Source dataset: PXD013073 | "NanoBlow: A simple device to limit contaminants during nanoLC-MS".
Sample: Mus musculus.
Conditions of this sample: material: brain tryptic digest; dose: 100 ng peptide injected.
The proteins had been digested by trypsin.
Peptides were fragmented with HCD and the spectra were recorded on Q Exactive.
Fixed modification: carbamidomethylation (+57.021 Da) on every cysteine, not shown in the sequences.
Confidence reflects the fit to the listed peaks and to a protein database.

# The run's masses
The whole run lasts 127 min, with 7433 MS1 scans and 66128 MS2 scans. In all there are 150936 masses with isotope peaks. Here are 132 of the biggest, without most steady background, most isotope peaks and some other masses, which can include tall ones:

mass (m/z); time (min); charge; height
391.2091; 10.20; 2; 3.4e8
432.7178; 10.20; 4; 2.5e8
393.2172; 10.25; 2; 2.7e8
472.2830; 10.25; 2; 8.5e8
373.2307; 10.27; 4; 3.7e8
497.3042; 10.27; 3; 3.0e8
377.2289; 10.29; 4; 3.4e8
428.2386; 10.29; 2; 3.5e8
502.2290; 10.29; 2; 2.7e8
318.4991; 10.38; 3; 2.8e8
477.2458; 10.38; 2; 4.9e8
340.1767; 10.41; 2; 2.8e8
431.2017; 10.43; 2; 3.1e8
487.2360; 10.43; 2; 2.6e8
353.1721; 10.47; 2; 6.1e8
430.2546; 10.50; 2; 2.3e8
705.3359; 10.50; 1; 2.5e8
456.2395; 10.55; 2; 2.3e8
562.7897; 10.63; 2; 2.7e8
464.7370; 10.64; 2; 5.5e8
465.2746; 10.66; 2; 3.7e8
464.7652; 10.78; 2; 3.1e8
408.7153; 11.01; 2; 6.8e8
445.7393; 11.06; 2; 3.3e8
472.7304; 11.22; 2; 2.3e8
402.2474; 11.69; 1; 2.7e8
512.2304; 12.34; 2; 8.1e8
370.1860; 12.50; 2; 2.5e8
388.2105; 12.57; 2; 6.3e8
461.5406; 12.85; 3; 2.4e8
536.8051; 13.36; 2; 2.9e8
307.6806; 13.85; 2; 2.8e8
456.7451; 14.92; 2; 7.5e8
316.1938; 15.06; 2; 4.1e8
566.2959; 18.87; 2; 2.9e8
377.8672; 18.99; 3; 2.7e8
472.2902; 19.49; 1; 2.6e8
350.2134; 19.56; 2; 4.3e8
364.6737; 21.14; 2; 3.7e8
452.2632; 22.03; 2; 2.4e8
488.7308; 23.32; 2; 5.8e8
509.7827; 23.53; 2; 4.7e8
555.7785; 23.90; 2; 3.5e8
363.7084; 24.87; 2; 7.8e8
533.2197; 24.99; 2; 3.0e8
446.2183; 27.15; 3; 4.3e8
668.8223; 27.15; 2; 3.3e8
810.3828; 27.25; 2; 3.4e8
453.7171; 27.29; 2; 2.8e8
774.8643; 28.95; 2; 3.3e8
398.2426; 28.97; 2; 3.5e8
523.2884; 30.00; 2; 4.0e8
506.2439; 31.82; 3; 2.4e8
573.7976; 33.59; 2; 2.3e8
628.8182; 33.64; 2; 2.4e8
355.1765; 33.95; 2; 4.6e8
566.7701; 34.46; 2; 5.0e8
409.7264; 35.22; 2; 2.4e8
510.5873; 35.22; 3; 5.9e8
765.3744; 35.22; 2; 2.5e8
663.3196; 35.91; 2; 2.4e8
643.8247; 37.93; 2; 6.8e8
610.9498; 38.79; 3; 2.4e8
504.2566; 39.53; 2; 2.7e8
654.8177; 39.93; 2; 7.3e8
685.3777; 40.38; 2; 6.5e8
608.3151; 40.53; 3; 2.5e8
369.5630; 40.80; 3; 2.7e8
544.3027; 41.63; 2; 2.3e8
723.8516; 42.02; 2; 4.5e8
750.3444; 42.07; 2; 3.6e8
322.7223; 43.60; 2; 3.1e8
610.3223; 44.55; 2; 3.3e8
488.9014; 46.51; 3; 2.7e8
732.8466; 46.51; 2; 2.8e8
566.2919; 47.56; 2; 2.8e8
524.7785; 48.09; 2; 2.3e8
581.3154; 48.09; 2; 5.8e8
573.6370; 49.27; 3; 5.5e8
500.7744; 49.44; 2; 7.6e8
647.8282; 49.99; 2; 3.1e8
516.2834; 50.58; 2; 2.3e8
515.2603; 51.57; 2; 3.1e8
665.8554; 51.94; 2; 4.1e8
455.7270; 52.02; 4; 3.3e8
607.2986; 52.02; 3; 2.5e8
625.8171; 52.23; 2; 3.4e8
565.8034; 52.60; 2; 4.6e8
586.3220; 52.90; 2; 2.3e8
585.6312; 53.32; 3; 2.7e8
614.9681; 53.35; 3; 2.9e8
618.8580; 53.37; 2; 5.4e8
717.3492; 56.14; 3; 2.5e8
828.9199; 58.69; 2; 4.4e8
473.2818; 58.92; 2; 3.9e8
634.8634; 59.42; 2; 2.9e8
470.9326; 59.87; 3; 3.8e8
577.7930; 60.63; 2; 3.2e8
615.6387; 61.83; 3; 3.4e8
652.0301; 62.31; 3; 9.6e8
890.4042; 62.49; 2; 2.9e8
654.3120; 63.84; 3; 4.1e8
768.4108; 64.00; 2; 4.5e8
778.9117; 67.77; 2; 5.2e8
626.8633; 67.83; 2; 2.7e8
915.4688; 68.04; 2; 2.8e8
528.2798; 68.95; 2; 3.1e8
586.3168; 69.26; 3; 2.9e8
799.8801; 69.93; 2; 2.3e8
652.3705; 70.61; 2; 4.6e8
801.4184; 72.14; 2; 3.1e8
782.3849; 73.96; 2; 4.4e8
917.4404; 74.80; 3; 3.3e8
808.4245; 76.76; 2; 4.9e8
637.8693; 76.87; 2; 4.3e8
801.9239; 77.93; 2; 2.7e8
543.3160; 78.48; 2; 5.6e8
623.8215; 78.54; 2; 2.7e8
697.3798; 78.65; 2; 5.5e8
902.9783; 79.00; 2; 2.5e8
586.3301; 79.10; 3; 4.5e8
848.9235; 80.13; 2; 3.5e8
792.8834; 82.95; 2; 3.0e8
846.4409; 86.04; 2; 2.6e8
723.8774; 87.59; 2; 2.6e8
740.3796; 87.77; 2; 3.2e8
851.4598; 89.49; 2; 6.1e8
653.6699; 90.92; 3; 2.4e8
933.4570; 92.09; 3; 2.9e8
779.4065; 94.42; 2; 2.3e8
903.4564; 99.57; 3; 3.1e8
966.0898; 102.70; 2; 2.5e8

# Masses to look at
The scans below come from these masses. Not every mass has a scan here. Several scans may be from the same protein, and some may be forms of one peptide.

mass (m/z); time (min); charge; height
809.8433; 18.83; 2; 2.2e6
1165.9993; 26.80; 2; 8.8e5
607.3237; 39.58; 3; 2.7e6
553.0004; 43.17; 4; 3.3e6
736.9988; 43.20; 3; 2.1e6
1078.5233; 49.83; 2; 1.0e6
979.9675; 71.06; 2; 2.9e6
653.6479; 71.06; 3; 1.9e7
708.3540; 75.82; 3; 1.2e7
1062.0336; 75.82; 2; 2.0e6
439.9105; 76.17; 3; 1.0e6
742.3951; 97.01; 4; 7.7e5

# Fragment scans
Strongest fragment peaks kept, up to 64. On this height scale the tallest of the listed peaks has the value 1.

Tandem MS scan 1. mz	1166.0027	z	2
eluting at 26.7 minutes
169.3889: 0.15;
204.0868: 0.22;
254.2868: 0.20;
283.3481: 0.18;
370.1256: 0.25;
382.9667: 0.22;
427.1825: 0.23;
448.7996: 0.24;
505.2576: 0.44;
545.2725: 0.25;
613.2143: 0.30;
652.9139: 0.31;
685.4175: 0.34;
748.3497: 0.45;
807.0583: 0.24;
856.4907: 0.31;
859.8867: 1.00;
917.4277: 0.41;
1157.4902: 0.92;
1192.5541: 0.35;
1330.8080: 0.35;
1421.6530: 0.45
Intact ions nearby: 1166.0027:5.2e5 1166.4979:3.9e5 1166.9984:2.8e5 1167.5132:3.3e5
Annotated peaks:
m/z 859.8867: y15²⁺
m/z 1157.4902: precursor-NH3²⁺
m/z 748.3497: y6
m/z 1421.6530: y12
m/z 505.2576: y4
m/z 613.2143: b5
m/z 370.1256: b3
m/z 427.1825: internal PAEE
Call: (pyro)-QEEENPAEETGEEKQDTQEK [0.90]

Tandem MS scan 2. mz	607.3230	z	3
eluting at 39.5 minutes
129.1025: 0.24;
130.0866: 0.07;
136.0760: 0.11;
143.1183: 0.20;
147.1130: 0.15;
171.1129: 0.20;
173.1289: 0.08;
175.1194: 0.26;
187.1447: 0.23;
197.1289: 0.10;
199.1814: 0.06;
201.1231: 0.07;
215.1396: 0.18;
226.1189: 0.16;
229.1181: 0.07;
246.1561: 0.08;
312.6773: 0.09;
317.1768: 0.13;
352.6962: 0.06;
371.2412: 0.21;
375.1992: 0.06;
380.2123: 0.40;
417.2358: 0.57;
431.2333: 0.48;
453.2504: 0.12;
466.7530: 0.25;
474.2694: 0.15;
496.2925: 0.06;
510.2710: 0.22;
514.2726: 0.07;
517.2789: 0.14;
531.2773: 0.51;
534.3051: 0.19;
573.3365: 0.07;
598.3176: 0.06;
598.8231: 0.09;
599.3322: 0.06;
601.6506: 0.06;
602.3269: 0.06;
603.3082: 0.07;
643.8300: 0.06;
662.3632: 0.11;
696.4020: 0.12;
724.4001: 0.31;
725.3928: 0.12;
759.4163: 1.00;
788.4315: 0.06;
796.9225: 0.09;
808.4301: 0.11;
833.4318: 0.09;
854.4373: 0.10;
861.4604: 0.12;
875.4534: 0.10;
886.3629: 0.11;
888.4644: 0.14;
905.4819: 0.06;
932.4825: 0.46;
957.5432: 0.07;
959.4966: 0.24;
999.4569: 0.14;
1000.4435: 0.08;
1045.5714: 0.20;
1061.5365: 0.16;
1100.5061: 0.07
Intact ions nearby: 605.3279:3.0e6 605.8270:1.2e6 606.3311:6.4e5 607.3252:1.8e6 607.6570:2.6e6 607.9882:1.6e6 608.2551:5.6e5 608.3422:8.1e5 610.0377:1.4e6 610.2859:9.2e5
Annotated peaks:
m/z 759.4163: y6
m/z 531.2773: b9²⁺
m/z 431.2333: b7²⁺
m/z 380.2123: y6²⁺
m/z 724.4001: b6
m/z 175.1194: y1
m/z 466.7530: b8²⁺
m/z 959.4966: y8
m/z 371.2412: y3
m/z 534.3051: y4
m/z 226.1189: internal PQ
m/z 1061.5365: b9
m/z 888.4644: y7
m/z 517.2789: y4-NH3
m/z 861.4604: b7
m/z 696.4020: a6
m/z 136.0760: immonium Y
m/z 662.3632: y5
m/z 197.1289: internal PV
m/z 201.1231: a2
m/z 229.1181: b2
m/z 643.8300: b11²⁺
m/z 601.6506: precursor-NH3³⁺
m/z 496.2925: internal ERPI
Call: LDERPIHAEPQYPVR [0.99]

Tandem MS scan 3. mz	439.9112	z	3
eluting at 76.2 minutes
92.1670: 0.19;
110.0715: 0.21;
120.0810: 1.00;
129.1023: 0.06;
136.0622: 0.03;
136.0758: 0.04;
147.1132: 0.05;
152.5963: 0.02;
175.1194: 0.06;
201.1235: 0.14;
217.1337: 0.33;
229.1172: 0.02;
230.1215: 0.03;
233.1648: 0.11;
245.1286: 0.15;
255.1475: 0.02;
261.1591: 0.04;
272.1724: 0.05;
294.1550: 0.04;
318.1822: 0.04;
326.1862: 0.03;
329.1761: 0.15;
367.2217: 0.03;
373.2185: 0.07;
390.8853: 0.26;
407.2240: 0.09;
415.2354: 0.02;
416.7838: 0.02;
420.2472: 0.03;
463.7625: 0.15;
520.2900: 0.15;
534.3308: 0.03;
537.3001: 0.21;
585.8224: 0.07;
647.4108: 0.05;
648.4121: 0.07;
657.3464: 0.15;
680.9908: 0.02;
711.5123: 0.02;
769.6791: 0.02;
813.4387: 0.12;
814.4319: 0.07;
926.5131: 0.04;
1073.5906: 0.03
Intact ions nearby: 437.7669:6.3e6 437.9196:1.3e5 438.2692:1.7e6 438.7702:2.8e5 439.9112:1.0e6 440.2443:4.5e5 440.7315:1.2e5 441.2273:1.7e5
Annotated peaks:
m/z 120.0810: immonium F
m/z 217.1337: a2
m/z 390.8853: y10³⁺
m/z 110.0715: immonium H
m/z 537.3001: y9²⁺
m/z 520.2900: y4
m/z 245.1286: b2
m/z 463.7625: y8²⁺
m/z 657.3464: y5
m/z 329.1761: y5²⁺
m/z 813.4387: y7
m/z 233.1648: internal FL-CO
m/z 407.2240: y7²⁺
m/z 585.8224: y10²⁺
m/z 373.2185: y3
m/z 175.1194: y1
m/z 272.1724: y2
m/z 926.5131: y8
m/z 318.1822: internal FLG
m/z 294.1550: internal GVH
m/z 261.1591: internal FL
m/z 1073.5906: y9
m/z 255.1475: y2-NH3
m/z 415.2354: internal PFLG
Call: FPFLGVHFTPR [0.99]

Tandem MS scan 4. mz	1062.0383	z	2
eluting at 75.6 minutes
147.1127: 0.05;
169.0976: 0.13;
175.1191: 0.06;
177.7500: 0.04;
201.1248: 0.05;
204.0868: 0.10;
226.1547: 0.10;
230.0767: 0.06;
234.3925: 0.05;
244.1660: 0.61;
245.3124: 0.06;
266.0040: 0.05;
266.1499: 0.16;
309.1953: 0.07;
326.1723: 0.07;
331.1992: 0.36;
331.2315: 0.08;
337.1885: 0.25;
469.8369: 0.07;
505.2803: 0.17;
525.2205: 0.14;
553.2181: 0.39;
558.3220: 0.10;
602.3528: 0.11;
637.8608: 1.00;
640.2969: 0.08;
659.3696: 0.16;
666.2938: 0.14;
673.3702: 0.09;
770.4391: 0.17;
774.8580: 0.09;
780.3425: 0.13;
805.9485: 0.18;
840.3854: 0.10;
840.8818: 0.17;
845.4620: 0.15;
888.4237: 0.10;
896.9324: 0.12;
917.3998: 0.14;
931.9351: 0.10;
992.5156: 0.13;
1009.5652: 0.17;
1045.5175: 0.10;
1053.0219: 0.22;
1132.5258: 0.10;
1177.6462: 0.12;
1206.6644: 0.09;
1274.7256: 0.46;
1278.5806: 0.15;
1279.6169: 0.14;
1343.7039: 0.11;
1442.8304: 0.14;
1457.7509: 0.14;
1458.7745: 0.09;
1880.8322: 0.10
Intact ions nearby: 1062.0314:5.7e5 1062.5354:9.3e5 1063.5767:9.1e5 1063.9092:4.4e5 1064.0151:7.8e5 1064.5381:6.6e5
Annotated peaks:
m/z 244.1660: y2
m/z 553.2181: b6
m/z 331.1992: y3
m/z 1053.0219: precursor-H2O²⁺
m/z 840.8818: b15²⁺ M+1
m/z 659.3696: y6
m/z 1278.5806: b12
m/z 845.4620: y7
m/z 666.2938: b7
m/z 1457.7509: y12
m/z 525.2205: a6
m/z 917.3998: b9
m/z 780.3425: b8
m/z 992.5156: y8
m/z 896.9324: b16²⁺
m/z 1343.7039: y11
m/z 888.4237: b16-NH3²⁺
m/z 840.3854: b15²⁺
m/z 558.3220: y5
m/z 931.9351: b17-NH3²⁺
m/z 226.1547: y2-H2O
m/z 1206.6644: y10
m/z 774.8580: b14-NH3²⁺
m/z 201.1248: internal LS
m/z 147.1127: y1
Call: FN(-nh3)GGGHINHTIFWTNLSPK [0.70] / anything else [0.30]

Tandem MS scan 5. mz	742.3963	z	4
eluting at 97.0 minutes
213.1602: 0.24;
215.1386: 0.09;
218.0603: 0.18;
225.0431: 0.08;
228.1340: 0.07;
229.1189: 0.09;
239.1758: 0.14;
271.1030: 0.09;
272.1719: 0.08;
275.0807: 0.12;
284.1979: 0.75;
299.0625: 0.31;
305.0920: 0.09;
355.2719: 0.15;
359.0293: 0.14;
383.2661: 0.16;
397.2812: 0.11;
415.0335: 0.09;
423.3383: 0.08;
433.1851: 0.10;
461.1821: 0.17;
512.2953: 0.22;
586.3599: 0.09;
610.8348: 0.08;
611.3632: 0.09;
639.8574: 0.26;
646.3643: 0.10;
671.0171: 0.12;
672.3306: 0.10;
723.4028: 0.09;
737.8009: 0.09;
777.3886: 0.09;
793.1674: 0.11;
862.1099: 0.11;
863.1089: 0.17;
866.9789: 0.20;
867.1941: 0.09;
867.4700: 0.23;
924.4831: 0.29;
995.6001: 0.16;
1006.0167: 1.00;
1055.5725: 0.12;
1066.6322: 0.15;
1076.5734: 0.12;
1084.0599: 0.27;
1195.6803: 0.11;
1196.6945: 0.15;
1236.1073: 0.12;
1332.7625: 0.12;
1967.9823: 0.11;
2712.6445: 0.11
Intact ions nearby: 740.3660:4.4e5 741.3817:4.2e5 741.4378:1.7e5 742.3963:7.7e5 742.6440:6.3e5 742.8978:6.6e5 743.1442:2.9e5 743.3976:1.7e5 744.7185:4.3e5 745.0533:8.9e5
Annotated peaks:
m/z 1006.0167: y18²⁺
m/z 284.1979: b3
m/z 924.4831: y17²⁺
m/z 1084.0599: y20²⁺
m/z 213.1602: internal LV
m/z 512.2953: y4
m/z 866.9789: y16²⁺
m/z 218.0603: internal GC
m/z 995.6001: y9
m/z 383.2661: b4
m/z 355.2719: a4
m/z 1066.6322: y10
m/z 671.0171: y18³⁺
m/z 1236.1073: y23²⁺
m/z 275.0807: internal GCG
m/z 862.1099: y24³⁺
m/z 1195.6803: y11
m/z 397.2812: internal ALVL
m/z 305.0920: internal SGC
m/z 611.3632: y5
Call: VALVLSGCGVYDGTEIHEASAILVHLSR [0.99]

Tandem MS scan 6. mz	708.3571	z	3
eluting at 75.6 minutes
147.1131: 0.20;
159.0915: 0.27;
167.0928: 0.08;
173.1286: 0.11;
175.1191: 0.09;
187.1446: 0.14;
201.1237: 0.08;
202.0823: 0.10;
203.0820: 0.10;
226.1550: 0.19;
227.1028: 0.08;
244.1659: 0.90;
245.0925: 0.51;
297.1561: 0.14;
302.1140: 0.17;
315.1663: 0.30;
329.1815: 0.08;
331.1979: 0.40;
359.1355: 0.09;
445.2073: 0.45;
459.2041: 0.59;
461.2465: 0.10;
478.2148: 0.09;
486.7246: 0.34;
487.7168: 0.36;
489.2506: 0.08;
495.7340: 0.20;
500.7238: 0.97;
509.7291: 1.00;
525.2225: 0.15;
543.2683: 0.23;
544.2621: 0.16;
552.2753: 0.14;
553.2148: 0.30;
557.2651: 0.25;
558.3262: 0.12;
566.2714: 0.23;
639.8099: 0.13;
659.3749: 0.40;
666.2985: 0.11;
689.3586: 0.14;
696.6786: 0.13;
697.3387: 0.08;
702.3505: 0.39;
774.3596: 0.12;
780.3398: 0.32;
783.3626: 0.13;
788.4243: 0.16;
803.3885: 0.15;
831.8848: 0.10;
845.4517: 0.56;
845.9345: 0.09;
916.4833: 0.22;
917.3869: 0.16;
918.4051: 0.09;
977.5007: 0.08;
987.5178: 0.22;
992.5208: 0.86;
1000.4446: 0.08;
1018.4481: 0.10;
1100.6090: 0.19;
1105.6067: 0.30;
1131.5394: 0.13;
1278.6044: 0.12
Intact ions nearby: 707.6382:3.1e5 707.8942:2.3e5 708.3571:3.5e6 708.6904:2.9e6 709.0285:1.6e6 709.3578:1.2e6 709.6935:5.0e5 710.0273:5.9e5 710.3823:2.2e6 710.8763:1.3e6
Annotated peaks:
m/z 509.7291: b10²⁺
m/z 500.7238: b10-H2O²⁺
m/z 244.1659: y2
m/z 992.5208: y8
m/z 459.2041: b9²⁺
m/z 845.4517: y7
m/z 245.0925: b2
m/z 659.3749: y6
m/z 331.1979: y3
m/z 702.3505: precursor-H2O³⁺
m/z 780.3398: b8
m/z 1105.6067: y9
m/z 553.2148: b6
m/z 315.1663: internal NLS
m/z 159.0915: immonium W
m/z 557.2651: b11-H2O²⁺
m/z 566.2714: b11²⁺
m/z 147.1131: y1
m/z 226.1550: y2-H2O
m/z 302.1140: b3
m/z 525.2225: a6
m/z 297.1561: internal NLS-H2O
m/z 1131.5394: b11
m/z 639.8099: b12²⁺
m/z 783.3626: b14²⁺
m/z 1278.6044: b12
m/z 774.3596: b14-H2O²⁺
m/z 558.3262: y5
m/z 173.1286: internal LS-CO
m/z 666.2985: b7
m/z 1018.4481: b10
m/z 831.8848: b15-NH3²⁺
m/z 359.1355: b4
m/z 845.9345: y14-NH3²⁺
m/z 201.1237: internal LS
m/z 1000.4446: b10-H2O
m/z 329.1815: internal TNL
Call: FN(-nh3)GGGHINHTIFWTNLSPK [0.70] / anything else [0.30]

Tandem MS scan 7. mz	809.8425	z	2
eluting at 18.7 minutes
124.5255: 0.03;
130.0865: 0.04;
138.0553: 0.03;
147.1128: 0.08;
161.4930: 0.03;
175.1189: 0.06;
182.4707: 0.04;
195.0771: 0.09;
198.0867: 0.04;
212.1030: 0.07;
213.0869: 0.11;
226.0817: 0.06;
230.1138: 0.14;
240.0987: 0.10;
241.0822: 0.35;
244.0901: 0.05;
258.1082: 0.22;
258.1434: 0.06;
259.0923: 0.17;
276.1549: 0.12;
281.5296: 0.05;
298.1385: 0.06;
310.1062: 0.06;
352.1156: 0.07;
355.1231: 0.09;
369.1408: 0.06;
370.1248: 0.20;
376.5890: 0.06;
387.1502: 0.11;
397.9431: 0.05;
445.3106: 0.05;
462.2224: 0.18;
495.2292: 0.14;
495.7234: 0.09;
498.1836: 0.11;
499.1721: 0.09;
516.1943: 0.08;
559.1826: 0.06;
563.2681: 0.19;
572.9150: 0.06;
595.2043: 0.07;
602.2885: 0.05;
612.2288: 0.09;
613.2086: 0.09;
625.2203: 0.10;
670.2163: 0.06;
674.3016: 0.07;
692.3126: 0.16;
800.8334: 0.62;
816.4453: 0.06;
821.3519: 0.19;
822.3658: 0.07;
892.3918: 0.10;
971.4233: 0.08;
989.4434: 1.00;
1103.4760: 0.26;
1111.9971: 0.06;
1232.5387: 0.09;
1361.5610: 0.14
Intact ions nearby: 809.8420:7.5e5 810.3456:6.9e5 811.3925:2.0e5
Annotated peaks:
m/z 989.4434: y9
m/z 800.8334: precursor-H2O²⁺
m/z 241.0822: b2-NH3
m/z 1103.4760: y10
m/z 258.1082: b2
m/z 370.1248: b3-NH3
m/z 821.3519: y7
m/z 563.2681: y5
m/z 462.2224: y4
m/z 259.0923: internal EE
m/z 692.3126: y6
m/z 1361.5610: y12
m/z 230.1138: a2
m/z 495.2292: y9²⁺
m/z 276.1549: y2
m/z 387.1502: b3
m/z 498.1836: b4-H2O
m/z 892.3918: y8
m/z 240.0987: b2-H2O
m/z 612.2288: b5-H2O
m/z 1232.5387: y11
m/z 499.1721: b4-NH3
m/z 613.2086: b5-NH3
m/z 971.4233: y9-H2O
m/z 516.1943: b4
m/z 147.1128: y1
m/z 674.3016: y6-H2O
m/z 212.1030: internal NP
m/z 258.1434: y2-H2O
m/z 298.1385: internal PAE
m/z 369.1408: b3-H2O
m/z 130.0865: y1-NH3
Call: QEEENPAEETGEEK [0.99]

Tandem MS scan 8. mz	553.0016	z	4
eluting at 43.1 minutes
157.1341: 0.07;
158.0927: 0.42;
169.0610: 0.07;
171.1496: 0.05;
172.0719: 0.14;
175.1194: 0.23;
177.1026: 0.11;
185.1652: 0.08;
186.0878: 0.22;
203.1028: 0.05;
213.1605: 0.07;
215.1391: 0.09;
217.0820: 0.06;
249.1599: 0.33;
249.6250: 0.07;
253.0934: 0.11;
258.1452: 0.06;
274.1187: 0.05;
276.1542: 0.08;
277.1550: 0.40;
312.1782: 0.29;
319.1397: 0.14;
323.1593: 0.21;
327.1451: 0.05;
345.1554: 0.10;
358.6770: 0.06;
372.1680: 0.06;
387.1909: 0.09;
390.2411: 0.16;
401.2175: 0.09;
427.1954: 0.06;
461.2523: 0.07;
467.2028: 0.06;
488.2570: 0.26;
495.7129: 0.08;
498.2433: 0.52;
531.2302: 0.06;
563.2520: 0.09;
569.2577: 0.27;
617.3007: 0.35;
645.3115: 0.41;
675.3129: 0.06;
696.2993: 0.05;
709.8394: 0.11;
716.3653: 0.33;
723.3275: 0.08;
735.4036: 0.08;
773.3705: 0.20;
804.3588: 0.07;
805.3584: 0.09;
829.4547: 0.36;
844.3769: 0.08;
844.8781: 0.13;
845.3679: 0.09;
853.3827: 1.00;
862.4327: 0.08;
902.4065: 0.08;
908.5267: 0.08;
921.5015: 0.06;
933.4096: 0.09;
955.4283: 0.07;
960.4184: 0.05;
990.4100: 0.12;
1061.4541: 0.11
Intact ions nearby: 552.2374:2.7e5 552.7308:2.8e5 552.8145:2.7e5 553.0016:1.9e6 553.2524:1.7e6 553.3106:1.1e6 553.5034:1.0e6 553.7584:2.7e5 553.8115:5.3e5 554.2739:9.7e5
Annotated peaks:
m/z 853.3827: y14²⁺
m/z 498.2433: y4
m/z 158.0927: a2
m/z 645.3115: y5
m/z 312.1782: y2
m/z 569.2577: y14³⁺
m/z 175.1194: y1
m/z 186.0878: b2
m/z 323.1593: y5²⁺
m/z 773.3705: y7
m/z 172.0719: internal NG
m/z 319.1397: internal NGF
m/z 844.8781: y14-NH3²⁺
m/z 387.1909: y7²⁺
m/z 844.3769: y14-H2O²⁺
m/z 723.3275: y12²⁺
m/z 902.4065: y8
m/z 169.0610: b2-NH3
m/z 804.3588: internal PYREEE
m/z 249.6250: y4²⁺
m/z 955.4283: y16²⁺
m/z 358.6770: y6²⁺
m/z 675.3129: internal PYREE
Call: NANGFPYREEEEGAFGEHR [0.99]

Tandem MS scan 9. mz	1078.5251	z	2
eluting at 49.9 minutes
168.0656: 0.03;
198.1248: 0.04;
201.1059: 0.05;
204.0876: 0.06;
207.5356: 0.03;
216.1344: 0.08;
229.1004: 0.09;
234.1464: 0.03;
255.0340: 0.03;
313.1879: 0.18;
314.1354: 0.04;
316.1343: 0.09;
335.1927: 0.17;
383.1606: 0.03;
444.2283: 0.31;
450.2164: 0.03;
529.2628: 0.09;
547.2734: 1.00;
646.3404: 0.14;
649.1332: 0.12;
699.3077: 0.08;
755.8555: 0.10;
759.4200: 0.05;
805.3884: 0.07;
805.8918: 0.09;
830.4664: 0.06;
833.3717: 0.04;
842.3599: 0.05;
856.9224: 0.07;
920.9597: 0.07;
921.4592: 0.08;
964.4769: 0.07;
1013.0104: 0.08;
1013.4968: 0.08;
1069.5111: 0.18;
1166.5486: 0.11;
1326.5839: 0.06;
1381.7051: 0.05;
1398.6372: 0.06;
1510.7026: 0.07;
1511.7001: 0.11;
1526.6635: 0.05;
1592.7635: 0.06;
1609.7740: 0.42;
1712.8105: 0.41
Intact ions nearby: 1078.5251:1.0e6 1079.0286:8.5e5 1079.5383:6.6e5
Annotated peaks:
m/z 547.2734: y5
m/z 1609.7740: b15
m/z 1712.8105: y16
m/z 444.2283: b4
m/z 1069.5111: precursor-H2O²⁺
m/z 313.1879: internal PSK
m/z 335.1927: y3
m/z 646.3404: y6
m/z 1511.7001: b14 M+1
m/z 755.8555: b14²⁺
m/z 805.8918: b15²⁺ M+1
m/z 529.2628: y5-H2O
m/z 316.1343: b3
m/z 229.1004: b2
m/z 921.4592: y17²⁺ M+1
m/z 1013.0104: y19²⁺
m/z 216.1344: y2-H2O
m/z 699.3077: b13²⁺
m/z 964.4769: y18²⁺
m/z 805.3884: b15²⁺
m/z 1510.7026: b14
m/z 856.9224: y16²⁺
m/z 920.9597: y17²⁺
m/z 1326.5839: b12
m/z 1592.7635: b15-NH3
m/z 830.4664: y8
m/z 842.3599: b8
m/z 201.1059: a2
m/z 759.4200: y7
m/z 314.1354: internal PDT
m/z 234.1464: y2
m/z 450.2164: y4
Call: MPSKPGEDFEHAALVPDTSK [0.99]

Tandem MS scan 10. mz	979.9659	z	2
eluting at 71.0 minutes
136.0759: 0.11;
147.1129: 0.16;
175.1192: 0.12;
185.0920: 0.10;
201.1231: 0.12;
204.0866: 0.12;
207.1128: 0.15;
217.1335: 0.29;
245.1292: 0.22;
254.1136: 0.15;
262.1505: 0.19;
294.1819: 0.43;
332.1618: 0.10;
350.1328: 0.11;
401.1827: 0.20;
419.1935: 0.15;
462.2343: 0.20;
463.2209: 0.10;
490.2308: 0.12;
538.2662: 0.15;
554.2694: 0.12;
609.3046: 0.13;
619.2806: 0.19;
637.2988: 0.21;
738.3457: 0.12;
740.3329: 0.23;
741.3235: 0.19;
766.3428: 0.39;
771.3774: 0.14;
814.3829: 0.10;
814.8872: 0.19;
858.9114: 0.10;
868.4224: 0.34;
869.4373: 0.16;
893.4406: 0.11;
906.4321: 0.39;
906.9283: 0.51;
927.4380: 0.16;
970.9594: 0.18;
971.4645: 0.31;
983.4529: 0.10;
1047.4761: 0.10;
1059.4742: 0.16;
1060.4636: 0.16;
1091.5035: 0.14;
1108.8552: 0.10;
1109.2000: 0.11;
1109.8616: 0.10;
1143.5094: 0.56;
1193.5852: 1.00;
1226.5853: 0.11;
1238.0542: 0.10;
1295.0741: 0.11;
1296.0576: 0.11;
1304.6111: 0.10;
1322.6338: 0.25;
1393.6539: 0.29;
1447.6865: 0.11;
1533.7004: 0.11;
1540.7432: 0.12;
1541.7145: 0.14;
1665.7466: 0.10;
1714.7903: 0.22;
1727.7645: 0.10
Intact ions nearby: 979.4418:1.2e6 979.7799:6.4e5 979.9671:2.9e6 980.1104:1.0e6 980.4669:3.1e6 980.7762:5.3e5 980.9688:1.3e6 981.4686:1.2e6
Annotated peaks:
m/z 1193.5852: y10
m/z 906.9283: y16²⁺ M+1
m/z 294.1819: y2
m/z 766.3428: b7
m/z 906.4321: y16²⁺
m/z 868.4224: y7
m/z 971.4645: precursor-NH3²⁺
m/z 217.1335: a2
m/z 1393.6539: y12
m/z 1322.6338: y11
m/z 740.3329: y6
m/z 245.1292: b2
m/z 1714.7903: y15
m/z 637.2988: b6
m/z 401.1827: b4-H2O
m/z 814.8872: y14²⁺ M+1
m/z 619.2806: b6-H2O
m/z 970.9594: precursor-H2O²⁺
m/z 147.1129: y1
m/z 419.1935: b4
m/z 1091.5035: b10
m/z 609.3046: a6
m/z 554.2694: y4
m/z 738.3457: a7
m/z 490.2308: internal PSSFA
m/z 1540.7432: y13
m/z 1304.6111: y11-H2O
m/z 983.4529: y8
m/z 185.0920: internal PS
m/z 1665.7466: b15
m/z 332.1618: b3
m/z 814.3829: y14²⁺
Call: FPSSFAEPLDKGEMEFK [0.99]

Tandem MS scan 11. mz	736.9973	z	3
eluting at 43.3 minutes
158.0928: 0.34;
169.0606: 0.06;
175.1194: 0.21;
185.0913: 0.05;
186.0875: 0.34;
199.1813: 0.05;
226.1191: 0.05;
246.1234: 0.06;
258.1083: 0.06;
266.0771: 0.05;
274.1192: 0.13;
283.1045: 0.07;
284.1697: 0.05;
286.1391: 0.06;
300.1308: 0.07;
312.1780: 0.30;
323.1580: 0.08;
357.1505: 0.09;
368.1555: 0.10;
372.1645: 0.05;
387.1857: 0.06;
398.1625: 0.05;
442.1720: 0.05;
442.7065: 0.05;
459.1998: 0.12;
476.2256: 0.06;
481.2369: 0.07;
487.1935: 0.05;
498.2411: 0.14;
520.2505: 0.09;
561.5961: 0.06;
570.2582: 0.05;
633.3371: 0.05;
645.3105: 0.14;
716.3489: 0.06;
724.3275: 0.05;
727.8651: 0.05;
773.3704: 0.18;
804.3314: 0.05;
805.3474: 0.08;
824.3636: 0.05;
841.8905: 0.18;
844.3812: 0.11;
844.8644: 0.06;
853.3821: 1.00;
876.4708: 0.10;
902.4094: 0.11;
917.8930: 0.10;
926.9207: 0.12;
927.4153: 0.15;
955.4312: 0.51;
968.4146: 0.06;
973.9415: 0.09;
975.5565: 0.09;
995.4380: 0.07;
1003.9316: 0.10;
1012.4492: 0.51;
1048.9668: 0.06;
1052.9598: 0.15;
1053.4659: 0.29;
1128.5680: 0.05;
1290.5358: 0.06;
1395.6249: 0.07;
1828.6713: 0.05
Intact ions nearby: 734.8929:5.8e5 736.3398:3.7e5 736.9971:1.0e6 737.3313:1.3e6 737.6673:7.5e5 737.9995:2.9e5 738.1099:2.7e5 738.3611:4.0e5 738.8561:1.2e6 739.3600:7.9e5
The same neutral mass as scan 8, in a different charge state and at about the same time. The peaks in common include scan 8's y4, y5, y5²⁺, y7, y7²⁺, y8, y14²⁺ and y16²⁺.
Annotated peaks:
m/z 853.3821: y14²⁺
m/z 955.4312: y16²⁺
m/z 1012.4492: y17²⁺
m/z 158.0928: a2
m/z 186.0875: b2
m/z 312.1780: y2
m/z 175.1194: y1
m/z 773.3704: y7
m/z 927.4153: y15²⁺ M+1
m/z 498.2411: y4
m/z 645.3105: y5
m/z 926.9207: y15²⁺
m/z 844.3812: y14-H2O²⁺
m/z 902.4094: y8
m/z 1003.9316: y17-NH3²⁺
m/z 357.1505: b4
m/z 323.1580: y5²⁺
m/z 283.1045: b3-NH3
m/z 300.1308: b3
m/z 169.0606: b2-NH3
m/z 1290.5358: b11-NH3
m/z 387.1857: y7²⁺
m/z 844.8644: y14-NH3²⁺
m/z 716.3489: y6
m/z 258.1083: internal EGA
m/z 487.1935: b5-NH3
m/z 442.7065: y8-H2O²⁺
Call: NANGFPYREEEEGAFGEHR [0.99]

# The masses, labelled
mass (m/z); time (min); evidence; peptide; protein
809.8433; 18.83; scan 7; QEEENPAEETGEEK; Ensa
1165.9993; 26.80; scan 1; (pyro)-QEEENPAEETGEEKQDTQEK; Ensa
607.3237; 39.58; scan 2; LDERPIHAEPQYPVR; Cdh2
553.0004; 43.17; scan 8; NANGFPYREEEEGAFGEHR; Map2
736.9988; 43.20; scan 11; NANGFPYREEEEGAFGEHR; Map2
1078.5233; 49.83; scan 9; MPSKPGEDFEHAALVPDTSK; Map2
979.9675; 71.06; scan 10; FPSSFAEPLDKGEMEFK; Map2
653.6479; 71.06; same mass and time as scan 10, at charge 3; FPSSFAEPLDKGEMEFK; Map2
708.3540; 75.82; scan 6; FN(-nh3)GGGHINHTIFWTNLSPK (uncertain); Sod2, if the peptide is right
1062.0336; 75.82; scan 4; FN(-nh3)GGGHINHTIFWTNLSPK (uncertain); Sod2, if the peptide is right
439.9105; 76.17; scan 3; FPFLGVHFTPR; L2hgdh
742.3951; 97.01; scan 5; VALVLSGCGVYDGTEIHEASAILVHLSR; Gatd3

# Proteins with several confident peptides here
- Scans 1 and 7: 2 peptides of Alpha-endosulfine (Ensa, P60840). These scans cover residues 5-24 of its 121 residues.
- Scans 8, 9, 10 and 11: 3 peptides of Microtubule-associated protein 2 (Map2, P20357). These scans cover residues 44-62 and 167-203 of its 1828 residues.